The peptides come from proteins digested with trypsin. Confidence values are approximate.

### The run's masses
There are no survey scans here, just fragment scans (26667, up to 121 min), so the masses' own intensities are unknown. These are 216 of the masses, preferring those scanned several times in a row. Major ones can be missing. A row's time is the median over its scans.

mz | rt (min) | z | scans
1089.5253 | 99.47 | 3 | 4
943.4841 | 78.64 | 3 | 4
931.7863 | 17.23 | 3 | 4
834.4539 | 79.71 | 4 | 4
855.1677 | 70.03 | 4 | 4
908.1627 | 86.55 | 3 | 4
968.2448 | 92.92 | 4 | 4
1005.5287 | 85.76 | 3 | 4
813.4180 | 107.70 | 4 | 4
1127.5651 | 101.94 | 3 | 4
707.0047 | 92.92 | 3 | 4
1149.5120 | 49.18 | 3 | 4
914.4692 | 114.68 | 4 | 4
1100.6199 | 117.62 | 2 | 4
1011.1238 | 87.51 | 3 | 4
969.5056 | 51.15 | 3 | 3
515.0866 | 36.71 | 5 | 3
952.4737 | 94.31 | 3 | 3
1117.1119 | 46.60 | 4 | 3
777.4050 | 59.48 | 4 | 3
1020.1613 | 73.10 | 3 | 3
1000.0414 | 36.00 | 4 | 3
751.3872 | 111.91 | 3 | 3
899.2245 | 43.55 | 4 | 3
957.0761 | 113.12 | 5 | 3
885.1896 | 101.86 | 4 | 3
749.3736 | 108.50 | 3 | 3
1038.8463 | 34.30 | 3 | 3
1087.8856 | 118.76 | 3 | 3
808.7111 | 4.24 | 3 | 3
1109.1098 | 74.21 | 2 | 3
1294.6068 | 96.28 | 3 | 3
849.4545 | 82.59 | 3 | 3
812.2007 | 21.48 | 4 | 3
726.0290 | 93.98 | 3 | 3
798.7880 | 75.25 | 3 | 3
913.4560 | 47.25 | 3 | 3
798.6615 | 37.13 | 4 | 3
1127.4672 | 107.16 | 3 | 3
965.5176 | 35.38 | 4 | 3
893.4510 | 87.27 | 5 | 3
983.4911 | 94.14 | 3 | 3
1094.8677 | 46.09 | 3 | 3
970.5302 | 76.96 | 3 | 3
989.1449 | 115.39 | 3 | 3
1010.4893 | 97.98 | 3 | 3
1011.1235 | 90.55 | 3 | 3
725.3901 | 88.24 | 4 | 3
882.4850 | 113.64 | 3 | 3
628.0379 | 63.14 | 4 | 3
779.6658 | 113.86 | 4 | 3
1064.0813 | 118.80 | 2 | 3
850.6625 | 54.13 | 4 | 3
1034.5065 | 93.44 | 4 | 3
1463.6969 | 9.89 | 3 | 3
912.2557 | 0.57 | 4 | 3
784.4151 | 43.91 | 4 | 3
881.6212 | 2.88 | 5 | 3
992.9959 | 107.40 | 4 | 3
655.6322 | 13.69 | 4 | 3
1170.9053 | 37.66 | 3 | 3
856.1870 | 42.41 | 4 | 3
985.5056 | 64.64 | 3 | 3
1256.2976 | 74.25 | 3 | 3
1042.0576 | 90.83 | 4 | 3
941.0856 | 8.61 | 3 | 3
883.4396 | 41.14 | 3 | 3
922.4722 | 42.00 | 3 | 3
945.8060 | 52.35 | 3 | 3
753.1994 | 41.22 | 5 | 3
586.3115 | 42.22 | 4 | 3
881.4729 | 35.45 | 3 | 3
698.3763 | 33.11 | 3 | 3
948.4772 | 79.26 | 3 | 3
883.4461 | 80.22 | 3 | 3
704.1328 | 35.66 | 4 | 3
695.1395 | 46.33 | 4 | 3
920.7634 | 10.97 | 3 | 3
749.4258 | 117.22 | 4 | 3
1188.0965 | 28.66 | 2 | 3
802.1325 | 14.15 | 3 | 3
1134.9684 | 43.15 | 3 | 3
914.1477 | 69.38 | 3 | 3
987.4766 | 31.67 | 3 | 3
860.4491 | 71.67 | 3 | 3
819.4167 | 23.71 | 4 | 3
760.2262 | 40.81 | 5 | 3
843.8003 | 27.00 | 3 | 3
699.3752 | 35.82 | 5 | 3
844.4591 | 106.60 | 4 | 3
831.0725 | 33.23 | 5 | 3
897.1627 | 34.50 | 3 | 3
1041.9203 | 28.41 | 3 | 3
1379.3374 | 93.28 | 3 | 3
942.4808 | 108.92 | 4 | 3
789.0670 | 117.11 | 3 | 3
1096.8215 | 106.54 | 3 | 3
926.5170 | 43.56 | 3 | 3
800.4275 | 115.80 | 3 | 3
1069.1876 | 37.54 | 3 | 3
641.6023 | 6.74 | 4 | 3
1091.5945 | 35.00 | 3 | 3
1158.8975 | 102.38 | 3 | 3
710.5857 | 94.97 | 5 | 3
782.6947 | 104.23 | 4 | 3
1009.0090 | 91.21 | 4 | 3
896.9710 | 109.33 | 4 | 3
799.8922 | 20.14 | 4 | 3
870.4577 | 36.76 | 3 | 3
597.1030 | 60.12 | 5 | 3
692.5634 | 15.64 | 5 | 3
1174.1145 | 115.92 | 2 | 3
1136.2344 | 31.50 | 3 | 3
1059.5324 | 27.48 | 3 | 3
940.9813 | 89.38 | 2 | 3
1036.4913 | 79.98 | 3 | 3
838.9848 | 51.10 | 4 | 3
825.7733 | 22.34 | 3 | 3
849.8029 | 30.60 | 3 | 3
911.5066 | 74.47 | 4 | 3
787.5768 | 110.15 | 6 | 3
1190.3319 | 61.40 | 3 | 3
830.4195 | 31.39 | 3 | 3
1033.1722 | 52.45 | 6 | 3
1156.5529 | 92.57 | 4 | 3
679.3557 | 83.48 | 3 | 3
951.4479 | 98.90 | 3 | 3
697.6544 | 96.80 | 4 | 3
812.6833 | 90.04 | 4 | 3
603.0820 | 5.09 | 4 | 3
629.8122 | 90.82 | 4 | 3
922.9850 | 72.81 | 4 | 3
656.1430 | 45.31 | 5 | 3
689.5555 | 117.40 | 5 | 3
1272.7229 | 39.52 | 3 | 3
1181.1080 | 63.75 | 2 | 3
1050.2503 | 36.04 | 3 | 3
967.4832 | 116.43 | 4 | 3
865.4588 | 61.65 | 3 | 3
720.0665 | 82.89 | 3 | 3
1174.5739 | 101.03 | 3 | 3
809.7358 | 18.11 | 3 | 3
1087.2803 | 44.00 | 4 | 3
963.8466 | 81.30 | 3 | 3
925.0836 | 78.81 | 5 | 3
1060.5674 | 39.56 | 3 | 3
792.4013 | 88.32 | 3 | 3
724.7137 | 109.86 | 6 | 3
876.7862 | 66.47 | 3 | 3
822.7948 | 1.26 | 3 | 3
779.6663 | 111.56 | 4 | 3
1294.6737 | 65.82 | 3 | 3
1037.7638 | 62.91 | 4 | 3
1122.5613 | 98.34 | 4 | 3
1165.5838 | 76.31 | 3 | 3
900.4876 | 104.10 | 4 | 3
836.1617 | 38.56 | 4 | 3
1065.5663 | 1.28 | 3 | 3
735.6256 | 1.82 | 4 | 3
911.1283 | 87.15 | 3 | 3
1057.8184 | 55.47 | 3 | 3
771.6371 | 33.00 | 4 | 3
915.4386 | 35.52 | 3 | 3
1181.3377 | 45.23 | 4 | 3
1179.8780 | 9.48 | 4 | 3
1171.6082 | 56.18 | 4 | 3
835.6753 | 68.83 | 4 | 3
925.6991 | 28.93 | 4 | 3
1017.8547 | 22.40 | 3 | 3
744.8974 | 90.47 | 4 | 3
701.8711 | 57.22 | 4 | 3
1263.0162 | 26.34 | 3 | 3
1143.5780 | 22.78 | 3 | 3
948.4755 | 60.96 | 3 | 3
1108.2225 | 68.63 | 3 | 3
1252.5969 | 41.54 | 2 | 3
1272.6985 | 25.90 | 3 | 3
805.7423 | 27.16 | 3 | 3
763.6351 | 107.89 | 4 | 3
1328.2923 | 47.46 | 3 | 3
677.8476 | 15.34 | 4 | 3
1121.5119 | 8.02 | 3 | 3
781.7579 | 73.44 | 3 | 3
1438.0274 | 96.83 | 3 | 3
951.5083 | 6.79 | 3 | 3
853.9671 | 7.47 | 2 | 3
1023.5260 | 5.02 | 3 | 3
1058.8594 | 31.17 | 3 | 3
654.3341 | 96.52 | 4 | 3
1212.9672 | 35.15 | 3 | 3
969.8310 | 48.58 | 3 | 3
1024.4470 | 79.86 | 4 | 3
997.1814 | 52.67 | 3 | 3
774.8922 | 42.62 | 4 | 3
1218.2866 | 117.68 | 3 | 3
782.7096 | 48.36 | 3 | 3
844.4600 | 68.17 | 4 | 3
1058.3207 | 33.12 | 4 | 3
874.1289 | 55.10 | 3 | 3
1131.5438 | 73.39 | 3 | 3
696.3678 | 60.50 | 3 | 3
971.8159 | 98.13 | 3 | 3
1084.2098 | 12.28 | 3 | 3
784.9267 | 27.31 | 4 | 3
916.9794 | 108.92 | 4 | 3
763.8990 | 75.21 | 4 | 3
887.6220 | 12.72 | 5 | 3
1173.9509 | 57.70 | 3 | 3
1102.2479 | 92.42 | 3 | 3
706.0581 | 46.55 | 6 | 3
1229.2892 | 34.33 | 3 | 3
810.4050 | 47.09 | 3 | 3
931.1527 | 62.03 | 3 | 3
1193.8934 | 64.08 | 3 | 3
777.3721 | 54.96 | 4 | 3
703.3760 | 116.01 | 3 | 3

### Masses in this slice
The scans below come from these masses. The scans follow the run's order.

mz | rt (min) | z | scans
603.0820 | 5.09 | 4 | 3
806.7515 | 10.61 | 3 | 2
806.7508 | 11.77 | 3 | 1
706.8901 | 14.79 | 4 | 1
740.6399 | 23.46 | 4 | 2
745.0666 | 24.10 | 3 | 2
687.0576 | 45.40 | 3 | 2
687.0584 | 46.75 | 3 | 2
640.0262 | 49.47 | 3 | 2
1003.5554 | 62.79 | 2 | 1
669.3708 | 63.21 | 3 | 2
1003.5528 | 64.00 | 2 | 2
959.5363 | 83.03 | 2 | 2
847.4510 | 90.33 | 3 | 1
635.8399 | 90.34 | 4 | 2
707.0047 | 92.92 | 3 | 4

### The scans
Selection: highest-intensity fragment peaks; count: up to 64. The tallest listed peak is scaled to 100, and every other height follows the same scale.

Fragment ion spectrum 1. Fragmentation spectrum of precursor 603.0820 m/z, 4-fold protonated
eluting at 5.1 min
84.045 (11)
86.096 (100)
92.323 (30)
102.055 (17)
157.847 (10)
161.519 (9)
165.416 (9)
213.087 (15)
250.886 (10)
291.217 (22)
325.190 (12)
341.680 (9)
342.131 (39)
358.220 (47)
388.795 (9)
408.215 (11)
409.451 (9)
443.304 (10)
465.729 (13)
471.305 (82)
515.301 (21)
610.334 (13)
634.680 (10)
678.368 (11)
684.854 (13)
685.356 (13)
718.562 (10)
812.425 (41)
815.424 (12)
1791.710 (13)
Best candidate: [+144.1021]-NVIPDEVLQTLLDHYSHK[+144.1021]
Probability: 0.90
Interpreted peaks: imm. E-H2O (84.045), imm. L/I (86.096), imm. E (102.055), internal PD (213.087), y1+ (291.217), internal PDE (342.131), b2+ (358.220), y5++ (408.215), a3+ (443.304), y6++ (465.729), b3+ (471.305), y3+ (515.301), y4+ (678.368), y10-NH3++ (684.854), y10-NH3++ isotope (685.356), b6+ (812.425), y5+ (815.424)

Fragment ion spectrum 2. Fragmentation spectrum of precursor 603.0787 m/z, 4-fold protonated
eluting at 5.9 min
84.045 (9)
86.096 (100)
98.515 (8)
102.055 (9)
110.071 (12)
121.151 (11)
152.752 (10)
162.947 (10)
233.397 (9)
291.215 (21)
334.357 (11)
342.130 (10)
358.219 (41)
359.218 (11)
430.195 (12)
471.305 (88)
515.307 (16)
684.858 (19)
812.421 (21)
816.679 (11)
Same precursor as scan 1. The peaks in common include that scan's b2+, b3+, b6+, y1+ and y3+.
Best candidate: [+144.1021]-NVIPDEVLQTLLDHYSHK[+144.1021]
Probability: 0.90
Interpreted peaks: imm. E-H2O (84.045), imm. L/I (86.096), imm. E (102.055), imm. H (110.071), y1+ (291.215), internal PDE (342.130), b2+ (358.219), b3+ (471.305), y3+ (515.307), y10-NH3++ (684.858), b6+ (812.421)

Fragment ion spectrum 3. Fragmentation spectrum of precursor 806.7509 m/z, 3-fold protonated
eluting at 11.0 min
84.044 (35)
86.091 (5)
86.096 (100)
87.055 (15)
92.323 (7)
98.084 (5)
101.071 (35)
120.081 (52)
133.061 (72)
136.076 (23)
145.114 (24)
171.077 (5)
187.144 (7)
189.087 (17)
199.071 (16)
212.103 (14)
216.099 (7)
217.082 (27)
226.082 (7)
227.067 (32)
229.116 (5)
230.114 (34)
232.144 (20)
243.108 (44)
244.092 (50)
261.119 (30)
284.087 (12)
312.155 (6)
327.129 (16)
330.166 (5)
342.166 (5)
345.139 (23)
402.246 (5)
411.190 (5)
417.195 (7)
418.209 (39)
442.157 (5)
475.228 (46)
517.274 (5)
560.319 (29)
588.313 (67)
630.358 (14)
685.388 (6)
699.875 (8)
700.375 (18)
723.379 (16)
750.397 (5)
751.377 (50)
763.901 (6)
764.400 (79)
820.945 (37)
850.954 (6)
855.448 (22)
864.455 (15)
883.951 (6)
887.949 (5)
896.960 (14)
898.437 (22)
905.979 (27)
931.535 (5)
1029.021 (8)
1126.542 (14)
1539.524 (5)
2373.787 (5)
Best candidate: [+144.1021]-SGEGLYFIDK[+144.1021]ELSTLDTQN
Probability: 0.99
Interpreted peaks: imm. E-H2O (84.044), imm. L/I (86.096), imm. N (87.055), imm. Q (101.071), imm. F (120.081), y1+ (133.061), imm. Y (136.076), internal ST-H2O (171.077), internal ST (189.087), internal DT-H2O (199.071), internal TQ-H2O (212.103), internal DT (217.082), internal ID (229.116), internal TQ (230.114), b1+ (232.144), y2-H2O+ (243.108), y2-NH3+ (244.092), y2+ (261.119), internal ELS-H2O (312.155), internal ELS (330.166), y3-NH3+ (345.139), internal K[+144.1021]E (402.246), internal STLD (417.195), b3+ (418.209), b4+ (475.228), internal DK[+144.1021]E (517.274), a5+ (560.319), b5+ (588.313), internal IDK[+144.1021]E (630.358), b10++ (699.875), a6+ (723.379), b6+ (751.377), b11++ (764.400), b12++ (820.945), b13-H2O++ (855.448), b13++ (864.455), b7+ (898.437), b14-H2O++ (905.979), b16++ (1029.021), b9+ (1126.542)

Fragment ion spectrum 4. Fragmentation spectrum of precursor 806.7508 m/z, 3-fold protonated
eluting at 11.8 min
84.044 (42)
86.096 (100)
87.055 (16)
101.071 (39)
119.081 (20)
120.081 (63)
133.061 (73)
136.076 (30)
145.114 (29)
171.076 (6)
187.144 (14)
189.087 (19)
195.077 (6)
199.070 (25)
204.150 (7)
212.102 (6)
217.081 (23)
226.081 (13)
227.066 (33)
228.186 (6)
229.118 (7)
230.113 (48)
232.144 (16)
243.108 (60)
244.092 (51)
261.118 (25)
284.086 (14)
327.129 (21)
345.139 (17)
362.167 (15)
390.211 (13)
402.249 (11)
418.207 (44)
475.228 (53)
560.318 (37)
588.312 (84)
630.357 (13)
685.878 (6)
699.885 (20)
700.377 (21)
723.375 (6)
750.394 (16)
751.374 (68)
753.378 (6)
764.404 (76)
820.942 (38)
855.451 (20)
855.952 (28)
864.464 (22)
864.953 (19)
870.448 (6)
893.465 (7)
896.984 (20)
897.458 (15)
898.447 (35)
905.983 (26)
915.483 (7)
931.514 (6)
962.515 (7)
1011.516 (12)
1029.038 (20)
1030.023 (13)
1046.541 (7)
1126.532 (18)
The same precursor as scan 3. Recurring here: scan 3's b7+, b10++, b11++, b12++, b13++, b16++, y1+ and y2+.
Best candidate: [+144.1021]-SGEGLYFIDK[+144.1021]ELSTLDTQN
Probability: 0.99
Interpreted peaks: imm. E-H2O (84.044), imm. L/I (86.096), imm. N (87.055), imm. Q (101.071), imm. F (120.081), y1+ (133.061), imm. Y (136.076), internal ST-H2O (171.076), internal ST (189.087), internal DT-H2O (199.070), a1+ (204.150), internal TQ-H2O (212.102), internal DT (217.081), internal ID (229.118), internal TQ (230.113), b1+ (232.144), y2-H2O+ (243.108), y2-NH3+ (244.092), y2+ (261.118), y3-NH3+ (345.139), y3+ (362.167), a3+ (390.211), internal K[+144.1021]E (402.249), b3+ (418.207), b4+ (475.228), a5+ (560.318), b5+ (588.312), internal IDK[+144.1021]E (630.357), b10++ (699.885), b6+ (751.374), b11++ (764.404), b12++ (820.942), b13-H2O++ (855.451), b13-NH3++ (855.952), b13++ (864.464), a7+ (870.448), b7+ (898.447), b14-H2O++ (905.983), b15-H2O++ (962.515), b8+ (1011.516), b16++ (1029.038)

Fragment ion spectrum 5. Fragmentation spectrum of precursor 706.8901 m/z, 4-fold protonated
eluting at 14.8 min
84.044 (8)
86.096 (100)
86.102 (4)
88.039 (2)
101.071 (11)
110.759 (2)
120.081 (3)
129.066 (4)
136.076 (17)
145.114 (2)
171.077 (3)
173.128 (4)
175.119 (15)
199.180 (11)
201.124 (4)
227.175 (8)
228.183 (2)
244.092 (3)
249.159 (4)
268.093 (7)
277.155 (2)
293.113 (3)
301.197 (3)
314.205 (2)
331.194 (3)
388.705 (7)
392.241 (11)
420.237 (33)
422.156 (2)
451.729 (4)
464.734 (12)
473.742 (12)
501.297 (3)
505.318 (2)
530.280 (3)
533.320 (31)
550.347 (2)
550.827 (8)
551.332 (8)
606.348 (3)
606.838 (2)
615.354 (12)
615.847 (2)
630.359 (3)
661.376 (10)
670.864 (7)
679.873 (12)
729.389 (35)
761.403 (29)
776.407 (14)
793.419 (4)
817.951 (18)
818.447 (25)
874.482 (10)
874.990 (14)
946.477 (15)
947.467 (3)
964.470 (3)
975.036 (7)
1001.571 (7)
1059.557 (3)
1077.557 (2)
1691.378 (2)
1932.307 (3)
Best candidate: [+144.1021]-AGFIQDTSLILYEEVK[+144.1021]PNLTER
Probability: 0.99
Interpreted peaks: imm. E-H2O (84.044), imm. L/I (86.096), imm. D (88.039), imm. Q (101.071), imm. F (120.081), imm. Y (136.076), internal SL-CO (173.128), y1+ (175.119), internal LI-CO (199.180), internal SL (201.124), internal LI (227.175), internal QD (244.092), internal LY-CO (249.159), internal LY (277.155), internal YE (293.113), internal SLI (314.205), a3+ (392.241), b3+ (420.237), internal YEE (422.156), y7++ (501.297), b4+ (533.320), y8++ (550.827), y8++ isotope (551.332), y9-H2O++ (606.348), y9-NH3++ (606.838), y9++ (615.354), internal EEVK[+144.1021] (630.359), b5+ (661.376), y10-H2O++ (670.864), y10++ (679.873), y6+ (729.389), y11++ (761.403), b6+ (776.407), y12++ (817.951), y12++ isotope (818.447), y13++ (874.482), y13++ isotope (874.990), b8-H2O+ (946.477), b8-NH3+ (947.467), b8+ (964.470), y7+ (1001.571), b9-H2O+ (1059.557), b9+ (1077.557)

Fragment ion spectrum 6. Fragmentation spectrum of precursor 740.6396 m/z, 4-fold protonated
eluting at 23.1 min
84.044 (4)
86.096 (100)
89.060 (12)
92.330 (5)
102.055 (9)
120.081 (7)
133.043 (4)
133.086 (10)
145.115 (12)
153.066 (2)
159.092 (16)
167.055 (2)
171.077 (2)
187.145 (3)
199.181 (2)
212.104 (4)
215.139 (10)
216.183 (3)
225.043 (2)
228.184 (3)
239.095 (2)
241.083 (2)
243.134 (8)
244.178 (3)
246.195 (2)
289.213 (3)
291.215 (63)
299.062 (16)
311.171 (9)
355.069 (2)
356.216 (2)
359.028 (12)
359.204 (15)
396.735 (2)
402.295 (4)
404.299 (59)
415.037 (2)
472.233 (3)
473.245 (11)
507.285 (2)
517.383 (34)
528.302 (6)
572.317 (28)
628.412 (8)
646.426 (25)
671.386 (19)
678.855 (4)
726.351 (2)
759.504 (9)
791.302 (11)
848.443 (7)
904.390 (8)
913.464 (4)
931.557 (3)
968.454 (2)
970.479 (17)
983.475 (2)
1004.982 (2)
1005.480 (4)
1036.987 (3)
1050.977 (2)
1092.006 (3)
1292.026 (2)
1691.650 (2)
Best candidate: [+144.1021]-VN[+0.9840]NVVWDLDRPLEEDC[+57.0215]TLELLK[+144.1021]
Probability: 0.98
Interpreted peaks: imm. E-H2O (84.044), imm. L/I (86.096), imm. E (102.055), imm. C(cam) (133.043), imm. W (159.092), internal TL-CO (187.145), internal TL (215.139), a1+ (216.183), internal LE (243.134), b1+ (244.178), y1+ (291.215), internal LEL (356.216), b2+ (359.204), y2+ (404.299), b3+ (473.245), y3+ (517.383), b4+ (572.317), y4-H2O+ (628.412), y4+ (646.426), b5+ (671.386), b10++ (678.855), y5+ (759.504), b13++ (848.443), b15++ (970.479), b17-H2O++ (1092.006)

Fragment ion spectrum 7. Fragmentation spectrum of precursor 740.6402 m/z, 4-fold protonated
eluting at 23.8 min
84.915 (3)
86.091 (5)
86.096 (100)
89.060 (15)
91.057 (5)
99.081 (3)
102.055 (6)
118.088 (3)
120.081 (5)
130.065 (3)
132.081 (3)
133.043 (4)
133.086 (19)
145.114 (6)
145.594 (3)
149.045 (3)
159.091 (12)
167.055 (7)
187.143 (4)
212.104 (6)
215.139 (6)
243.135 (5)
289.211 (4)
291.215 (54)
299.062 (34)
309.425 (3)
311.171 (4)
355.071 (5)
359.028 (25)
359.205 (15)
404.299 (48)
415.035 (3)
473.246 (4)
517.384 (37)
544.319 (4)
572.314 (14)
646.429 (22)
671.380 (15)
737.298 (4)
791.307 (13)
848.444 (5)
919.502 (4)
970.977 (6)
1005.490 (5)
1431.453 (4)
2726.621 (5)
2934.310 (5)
Same precursor as scan 6. Shared peaks include that scan's b3+, b4+, b5+, b13++, y1+, y2+, y3+ and y4+.
Best candidate: [+144.1021]-VN[+0.9840]NVVWDLDRPLEEDC[+57.0215]TLELLK[+144.1021]
Probability: 0.85
Alternative assignments: something else 0.15
Interpreted peaks: imm. L/I (86.096), imm. E (102.055), imm. C(cam) (133.043), imm. W (159.091), internal TL-CO (187.143), internal TL (215.139), internal LE (243.135), y1+ (291.215), b2+ (359.205), y2+ (404.299), b3+ (473.246), y3+ (517.384), a4+ (544.319), b4+ (572.314), y4+ (646.429), b5+ (671.380), b13++ (848.444)

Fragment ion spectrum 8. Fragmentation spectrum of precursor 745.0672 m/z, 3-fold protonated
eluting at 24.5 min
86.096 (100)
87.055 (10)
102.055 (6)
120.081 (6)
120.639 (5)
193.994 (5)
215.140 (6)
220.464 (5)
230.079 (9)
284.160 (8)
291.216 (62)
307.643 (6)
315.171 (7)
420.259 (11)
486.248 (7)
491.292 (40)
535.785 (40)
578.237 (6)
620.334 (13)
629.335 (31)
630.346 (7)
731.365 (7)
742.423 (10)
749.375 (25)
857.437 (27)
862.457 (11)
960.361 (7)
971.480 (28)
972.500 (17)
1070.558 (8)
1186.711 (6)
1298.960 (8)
Best candidate: [+144.1021]-LQNELDNVSTLLEEAEK[+144.1021]
Probability: 0.99
Interpreted peaks: imm. L/I (86.096), imm. N (87.055), imm. E (102.055), internal TL (215.140), y1+ (291.216), y2+ (420.259), y3+ (491.292), y4+ (620.334), b4+ (629.335), y5-H2O+ (731.365), b5+ (742.423), y5+ (749.375), b6+ (857.437), y6+ (862.457), b7+ (971.480), b8+ (1070.558)

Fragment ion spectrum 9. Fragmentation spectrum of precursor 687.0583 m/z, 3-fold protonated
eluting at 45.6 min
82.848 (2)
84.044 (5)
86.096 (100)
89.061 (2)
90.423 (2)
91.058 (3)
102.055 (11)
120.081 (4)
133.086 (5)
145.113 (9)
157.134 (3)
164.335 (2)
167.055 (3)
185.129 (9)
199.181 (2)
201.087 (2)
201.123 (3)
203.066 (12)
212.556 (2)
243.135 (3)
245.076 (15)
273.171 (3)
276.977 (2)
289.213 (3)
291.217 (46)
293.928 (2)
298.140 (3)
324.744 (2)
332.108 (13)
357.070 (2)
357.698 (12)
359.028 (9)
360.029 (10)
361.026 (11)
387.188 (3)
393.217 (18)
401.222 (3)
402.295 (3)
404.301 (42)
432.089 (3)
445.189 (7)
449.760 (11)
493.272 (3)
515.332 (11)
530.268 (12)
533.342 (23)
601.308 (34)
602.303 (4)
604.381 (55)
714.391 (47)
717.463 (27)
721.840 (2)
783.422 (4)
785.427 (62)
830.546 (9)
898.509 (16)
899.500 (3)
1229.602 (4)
Best candidate: [+144.1021]-QQEALALSDELIAELK[+144.1021]
Probability: 0.99
Interpreted peaks: imm. E-H2O (84.044), imm. L/I (86.096), imm. E (102.055), internal AL-CO (157.134), internal AL (185.129), internal EA (201.087), internal LS (201.123), internal SD (203.066), internal EL (243.135), internal DE (245.076), b1+ (273.171), y1+ (291.217), internal SDE (332.108), internal ALSD (387.188), b2+ (401.222), y2+ (404.301), y3-H2O+ (515.332), b3+ (530.268), y3+ (533.342), b4+ (601.308), y4+ (604.381), b5+ (714.391), y5+ (717.463), b6+ (785.427), y6+ (830.546), b7+ (898.509), b10+ (1229.602)

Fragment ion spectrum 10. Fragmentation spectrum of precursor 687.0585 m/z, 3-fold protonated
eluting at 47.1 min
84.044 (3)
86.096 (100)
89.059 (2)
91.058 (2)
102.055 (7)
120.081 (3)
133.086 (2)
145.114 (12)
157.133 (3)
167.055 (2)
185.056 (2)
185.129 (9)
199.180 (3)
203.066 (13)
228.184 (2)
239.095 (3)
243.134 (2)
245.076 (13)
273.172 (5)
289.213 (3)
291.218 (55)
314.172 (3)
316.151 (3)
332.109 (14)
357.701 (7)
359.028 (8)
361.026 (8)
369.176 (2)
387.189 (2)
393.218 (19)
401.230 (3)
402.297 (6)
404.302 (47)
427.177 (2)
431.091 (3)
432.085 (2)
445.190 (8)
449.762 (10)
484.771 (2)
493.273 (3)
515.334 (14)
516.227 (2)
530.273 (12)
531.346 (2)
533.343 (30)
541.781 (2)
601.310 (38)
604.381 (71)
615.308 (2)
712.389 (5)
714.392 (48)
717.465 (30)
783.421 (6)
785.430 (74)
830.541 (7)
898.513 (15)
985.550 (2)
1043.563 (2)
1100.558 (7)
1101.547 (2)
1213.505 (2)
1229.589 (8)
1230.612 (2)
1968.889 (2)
Same precursor as scan 9, but 2 min later. The peaks in common include scan 9's b6+, b7+, y1+, y2+, y3+, y4+, y5+ and y6+.
Best candidate: [+144.1021]-QQEALALSDELIAELK[+144.1021]
Probability: 0.99
Interpreted peaks: imm. E-H2O (84.044), imm. L/I (86.096), imm. E (102.055), internal AL-CO (157.133), internal SD-H2O (185.056), internal AL (185.129), internal SD (203.066), internal EL (243.134), internal DE (245.076), b1+ (273.172), y1+ (291.218), internal EAL (314.172), internal LSD (316.151), internal SDE (332.109), internal ALSD (387.189), b2+ (401.230), y2+ (404.302), y3-H2O+ (515.334), b3+ (530.273), y3+ (533.343), b4+ (601.310), y4+ (604.381), b5+ (714.392), y5+ (717.465), b6+ (785.430), y6+ (830.541), b7+ (898.513), b8+ (985.550), b9+ (1100.558)

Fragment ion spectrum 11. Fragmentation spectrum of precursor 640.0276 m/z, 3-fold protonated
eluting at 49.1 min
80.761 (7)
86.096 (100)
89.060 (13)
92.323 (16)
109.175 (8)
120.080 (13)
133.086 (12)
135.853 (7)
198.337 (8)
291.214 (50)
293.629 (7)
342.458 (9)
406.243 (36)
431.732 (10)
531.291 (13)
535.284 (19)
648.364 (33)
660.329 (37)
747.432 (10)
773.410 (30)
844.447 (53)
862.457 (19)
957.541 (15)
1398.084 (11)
Best candidate: [+144.1021]-SLADELALVDVLEDK[+144.1021]
Probability: 0.99
Interpreted peaks: imm. L/I (86.096), y1+ (291.214), y2+ (406.243), y6++ (431.732), b4+ (531.291), y3+ (535.284), y4+ (648.364), b5+ (660.329), y5+ (747.432), b6+ (773.410), b7+ (844.447), y6+ (862.457), b8+ (957.541)

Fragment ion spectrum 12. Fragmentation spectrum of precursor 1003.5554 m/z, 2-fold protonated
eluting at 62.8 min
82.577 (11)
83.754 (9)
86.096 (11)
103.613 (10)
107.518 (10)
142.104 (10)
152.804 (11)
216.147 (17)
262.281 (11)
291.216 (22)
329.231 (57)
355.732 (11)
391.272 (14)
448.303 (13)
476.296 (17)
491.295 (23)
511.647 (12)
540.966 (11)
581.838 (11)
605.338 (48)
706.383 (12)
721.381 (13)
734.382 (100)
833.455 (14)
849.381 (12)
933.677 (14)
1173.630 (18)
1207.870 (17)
Best candidate: [+144.1021]-ALFEEVPELLTEAEK[+144.1021]
Probability: 0.99
Interpreted peaks: imm. L/I (86.096), b1+ (216.147), y1+ (291.216), b2+ (329.231), a3+ (448.303), b3+ (476.296), y3+ (491.295), b4+ (605.338), y5+ (721.381), b5+ (734.382), b6+ (833.455), y9+ (1173.630)

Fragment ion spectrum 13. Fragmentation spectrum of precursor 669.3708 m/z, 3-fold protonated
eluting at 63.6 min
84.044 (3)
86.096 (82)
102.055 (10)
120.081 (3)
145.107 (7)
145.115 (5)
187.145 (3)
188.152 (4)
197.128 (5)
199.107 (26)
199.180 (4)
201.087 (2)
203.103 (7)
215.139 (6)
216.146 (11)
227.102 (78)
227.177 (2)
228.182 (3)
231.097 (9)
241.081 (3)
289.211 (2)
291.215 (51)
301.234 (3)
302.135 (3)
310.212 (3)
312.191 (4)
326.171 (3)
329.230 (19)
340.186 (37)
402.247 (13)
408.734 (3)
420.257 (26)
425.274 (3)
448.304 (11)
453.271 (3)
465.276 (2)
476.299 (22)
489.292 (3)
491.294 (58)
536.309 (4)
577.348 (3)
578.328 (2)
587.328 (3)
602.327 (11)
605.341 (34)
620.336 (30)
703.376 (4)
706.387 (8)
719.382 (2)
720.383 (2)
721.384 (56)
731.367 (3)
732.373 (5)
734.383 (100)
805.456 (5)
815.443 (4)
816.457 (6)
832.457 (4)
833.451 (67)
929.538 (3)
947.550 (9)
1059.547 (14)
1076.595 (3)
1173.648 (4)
Same neutral mass as scan 12, in a different charge state. The peaks in common include that scan's b3+, b4+, b5+, b6+, y1+, y3+, y5+ and y9+.
Best candidate: [+144.1021]-ALFEEVPELLTEAEK[+144.1021]
Probability: 0.99
Interpreted peaks: imm. E-H2O (84.044), imm. L/I (86.096), imm. E (102.055), imm. F (120.081), internal LT-CO (187.145), a1+ (188.152), internal VP (197.128), internal PE-CO (199.107), internal LL-CO (199.180), internal EA (201.087), internal TE-CO (203.103), internal LT (215.139), b1+ (216.146), internal PE (227.102), internal LL (227.177), internal TE (231.097), y1+ (291.215), a2+ (301.234), internal TEA (302.135), internal EVP (326.171), b2+ (329.230), internal PEL (340.186), y2-H2O+ (402.247), y6-H2O++ (408.734), y2+ (420.257), a3+ (448.304), internal PELL (453.271), y7-H2O++ (465.276), b3+ (476.299), y3+ (491.294), a4+ (577.348), y9-H2O++ (578.328), y9++ (587.328), y4-H2O+ (602.327), b4+ (605.341), y4+ (620.336), y5-H2O+ (703.376), a5+ (706.387), y5+ (721.384), b5+ (734.383), a6+ (805.456), b6-H2O+ (815.443), y6-H2O+ (816.457), b6+ (833.451), y7-H2O+ (929.538), y7+ (947.550), b8+ (1059.547), y8+ (1076.595), y9+ (1173.648)

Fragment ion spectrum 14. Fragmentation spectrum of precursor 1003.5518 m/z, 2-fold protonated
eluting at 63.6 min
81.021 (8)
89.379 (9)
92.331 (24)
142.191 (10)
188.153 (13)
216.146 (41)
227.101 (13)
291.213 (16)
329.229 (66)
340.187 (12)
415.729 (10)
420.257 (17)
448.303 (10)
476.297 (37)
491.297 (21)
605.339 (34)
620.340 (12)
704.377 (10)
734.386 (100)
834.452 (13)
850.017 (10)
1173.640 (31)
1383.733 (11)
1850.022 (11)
The same neutral mass as scan 13, at another charge and at about the same time. Shared peaks include that scan's b3+, b4+, b5+, y1+, y2+, y3+, y4+ and y9+.
Best candidate: [+144.1021]-ALFEEVPELLTEAEK[+144.1021]
Probability: 0.99
Interpreted peaks: a1+ (188.153), b1+ (216.146), internal PE (227.101), y1+ (291.213), b2+ (329.229), internal PEL (340.187), y2+ (420.257), a3+ (448.303), b3+ (476.297), y3+ (491.297), b4+ (605.339), y4+ (620.340), b5+ (734.386), y6+ (834.452), y9+ (1173.640), y11-H2O+ (1383.733)

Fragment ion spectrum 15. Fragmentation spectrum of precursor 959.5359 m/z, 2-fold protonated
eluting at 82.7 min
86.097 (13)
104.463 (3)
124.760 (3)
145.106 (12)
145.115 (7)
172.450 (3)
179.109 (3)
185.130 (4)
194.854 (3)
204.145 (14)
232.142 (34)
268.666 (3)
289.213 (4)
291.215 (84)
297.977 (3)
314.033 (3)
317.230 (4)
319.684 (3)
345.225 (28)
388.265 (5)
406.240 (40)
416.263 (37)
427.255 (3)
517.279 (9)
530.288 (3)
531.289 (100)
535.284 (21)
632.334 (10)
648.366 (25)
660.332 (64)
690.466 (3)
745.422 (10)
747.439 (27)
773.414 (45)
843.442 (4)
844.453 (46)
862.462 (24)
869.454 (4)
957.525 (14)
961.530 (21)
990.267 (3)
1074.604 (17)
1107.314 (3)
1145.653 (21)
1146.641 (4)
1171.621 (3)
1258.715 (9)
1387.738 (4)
The same neutral mass as scan 11, at another charge, but 34 min later. The peaks in common include scan 11's b7+, b8+, y1+, y2+, y3+, y4+, y5+ and y6+.
Best candidate: [+144.1021]-SLADELALVDVLEDK[+144.1021]
Probability: 0.99
Interpreted peaks: imm. L/I (86.097), internal LA (185.130), a1+ (204.145), b1+ (232.142), y1+ (291.215), a2+ (317.230), b2+ (345.225), a3+ (388.265), y2+ (406.240), b3+ (416.263), internal ELAL (427.255), y3-H2O+ (517.279), b4+ (531.289), y3+ (535.284), a5+ (632.334), y4+ (648.366), b5+ (660.332), a6+ (745.422), y5+ (747.439), b6+ (773.414), b7+ (844.453), y6+ (862.462), b8+ (957.525), y7+ (961.530), y8+ (1074.604), y9+ (1145.653), b10+ (1171.621)

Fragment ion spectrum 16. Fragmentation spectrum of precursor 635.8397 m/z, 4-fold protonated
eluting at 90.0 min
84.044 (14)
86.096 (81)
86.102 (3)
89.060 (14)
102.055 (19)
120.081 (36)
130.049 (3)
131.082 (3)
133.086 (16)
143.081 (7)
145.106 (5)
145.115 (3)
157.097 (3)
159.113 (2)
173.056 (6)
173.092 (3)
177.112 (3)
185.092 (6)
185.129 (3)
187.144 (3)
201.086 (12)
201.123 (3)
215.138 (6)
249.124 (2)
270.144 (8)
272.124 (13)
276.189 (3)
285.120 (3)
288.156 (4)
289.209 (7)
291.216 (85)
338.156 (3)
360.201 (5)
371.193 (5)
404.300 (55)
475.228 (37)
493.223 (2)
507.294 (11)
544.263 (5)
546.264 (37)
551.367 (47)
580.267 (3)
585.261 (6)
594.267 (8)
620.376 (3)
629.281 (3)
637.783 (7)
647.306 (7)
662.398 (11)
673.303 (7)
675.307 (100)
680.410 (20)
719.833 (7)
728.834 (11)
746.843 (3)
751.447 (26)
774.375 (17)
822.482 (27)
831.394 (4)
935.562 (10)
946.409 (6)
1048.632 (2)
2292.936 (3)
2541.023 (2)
Best candidate: [+144.1021]-SQDAEVGDGTTSVTLLAAEFLK[+144.1021]
Probability: 0.99
Interpreted peaks: imm. E-H2O (84.044), imm. L/I (86.096), imm. E (102.055), imm. F (120.081), internal AA (143.081), internal VG (157.097), internal GD (173.056), internal AE-CO (173.092), internal LA (185.129), internal TL-CO (187.144), internal AE (201.086), internal VT (201.123), internal TL (215.138), internal TSV-H2O (270.144), internal VGD (272.124), y3++ (276.189), internal TSV (288.156), y1+ (291.216), b2+ (360.201), y2+ (404.300), b3+ (475.228), b4+ (546.264), y3+ (551.367), y4-H2O+ (662.398), b5+ (675.307), y4+ (680.410), y5+ (751.447), b6+ (774.375), y6+ (822.482), b7+ (831.394), y7+ (935.562), b8+ (946.409)

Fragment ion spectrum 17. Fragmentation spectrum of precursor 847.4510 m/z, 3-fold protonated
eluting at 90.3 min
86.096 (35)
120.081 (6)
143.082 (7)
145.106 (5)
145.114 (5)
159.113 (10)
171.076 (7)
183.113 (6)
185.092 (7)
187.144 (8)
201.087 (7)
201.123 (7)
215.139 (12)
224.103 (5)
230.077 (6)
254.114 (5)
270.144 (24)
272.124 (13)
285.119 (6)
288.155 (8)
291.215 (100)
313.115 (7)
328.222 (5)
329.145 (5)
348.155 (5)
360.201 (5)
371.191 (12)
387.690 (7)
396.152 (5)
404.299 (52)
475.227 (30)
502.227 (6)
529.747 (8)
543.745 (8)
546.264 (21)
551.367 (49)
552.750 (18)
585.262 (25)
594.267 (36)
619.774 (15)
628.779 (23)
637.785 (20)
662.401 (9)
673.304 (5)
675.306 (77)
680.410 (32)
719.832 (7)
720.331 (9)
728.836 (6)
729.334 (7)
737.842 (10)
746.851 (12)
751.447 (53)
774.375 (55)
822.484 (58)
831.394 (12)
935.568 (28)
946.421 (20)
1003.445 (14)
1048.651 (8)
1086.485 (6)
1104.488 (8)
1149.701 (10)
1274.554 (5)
Same neutral mass as scan 16, in a different charge state and at about the same time. The peaks in common include scan 16's b8+, y1+, y2+, y3+, y4+, y5+, y6+ and y7+.
Best candidate: [+144.1021]-SQDAEVGDGTTSVTLLAAEFLK[+144.1021]
Probability: 0.99
Interpreted peaks: imm. L/I (86.096), imm. F (120.081), internal AA (143.082), internal VT-H2O (183.113), internal TL-CO (187.144), internal AE (201.087), internal VT (201.123), internal TL (215.139), internal GDG (230.077), internal TSV-H2O (270.144), internal VGD (272.124), internal TSV (288.155), y1+ (291.215), internal TLL (328.222), internal VGDG (329.145), internal AEF (348.155), b2+ (360.201), y2+ (404.299), b3+ (475.227), b4+ (546.264), y3+ (551.367), y4-H2O+ (662.401), b5+ (675.306), y4+ (680.410), y5+ (751.447), b6+ (774.375), y6+ (822.484), b7+ (831.394), y7+ (935.568), b8+ (946.421), b9+ (1003.445), y8+ (1048.651), b10-H2O+ (1086.485), b10+ (1104.488), y9+ (1149.701), b12-H2O+ (1274.554)

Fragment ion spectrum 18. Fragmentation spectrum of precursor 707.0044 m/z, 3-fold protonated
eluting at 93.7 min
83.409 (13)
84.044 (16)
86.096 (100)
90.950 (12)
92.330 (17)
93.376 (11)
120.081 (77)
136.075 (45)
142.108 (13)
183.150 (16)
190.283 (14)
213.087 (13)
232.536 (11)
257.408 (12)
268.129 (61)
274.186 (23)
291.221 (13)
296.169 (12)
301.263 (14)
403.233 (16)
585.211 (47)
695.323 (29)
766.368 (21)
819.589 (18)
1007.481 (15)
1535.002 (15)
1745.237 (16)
Best candidate: [+42.0106]-AGPLPDEQDFIQAYEEVR
Probability: 0.90
Interpreted peaks: imm. E-H2O (84.044), imm. L/I (86.096), imm. F (120.081), imm. Y (136.075), internal PD (213.087), b3+ (268.129), y2+ (274.186), y3+ (403.233), internal PDEQD (585.211), y5+ (695.323), y6+ (766.368)

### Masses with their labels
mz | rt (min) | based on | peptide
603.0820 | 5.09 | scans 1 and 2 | [+144.1021]-NVIPDEVLQTLLDHYSHK[+144.1021]
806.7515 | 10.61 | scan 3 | [+144.1021]-SGEGLYFIDK[+144.1021]ELSTLDTQN
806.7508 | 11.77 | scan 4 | [+144.1021]-SGEGLYFIDK[+144.1021]ELSTLDTQN
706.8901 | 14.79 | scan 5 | [+144.1021]-AGFIQDTSLILYEEVK[+144.1021]PNLTER
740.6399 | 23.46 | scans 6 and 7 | [+144.1021]-VN[+0.9840]NVVWDLDRPLEEDC[+57.0215]TLELLK[+144.1021]
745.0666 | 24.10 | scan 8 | [+144.1021]-LQNELDNVSTLLEEAEK[+144.1021]
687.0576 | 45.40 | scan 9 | [+144.1021]-QQEALALSDELIAELK[+144.1021]
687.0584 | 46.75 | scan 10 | [+144.1021]-QQEALALSDELIAELK[+144.1021]
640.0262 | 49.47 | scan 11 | [+144.1021]-SLADELALVDVLEDK[+144.1021]
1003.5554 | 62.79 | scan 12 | [+144.1021]-ALFEEVPELLTEAEK[+144.1021]
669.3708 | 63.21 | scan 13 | [+144.1021]-ALFEEVPELLTEAEK[+144.1021]
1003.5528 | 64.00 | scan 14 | [+144.1021]-ALFEEVPELLTEAEK[+144.1021]
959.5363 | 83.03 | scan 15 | [+144.1021]-SLADELALVDVLEDK[+144.1021]
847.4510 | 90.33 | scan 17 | [+144.1021]-SQDAEVGDGTTSVTLLAAEFLK[+144.1021]
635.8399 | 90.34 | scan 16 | [+144.1021]-SQDAEVGDGTTSVTLLAAEFLK[+144.1021]
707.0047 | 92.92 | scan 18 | [+42.0106]-AGPLPDEQDFIQAYEEVR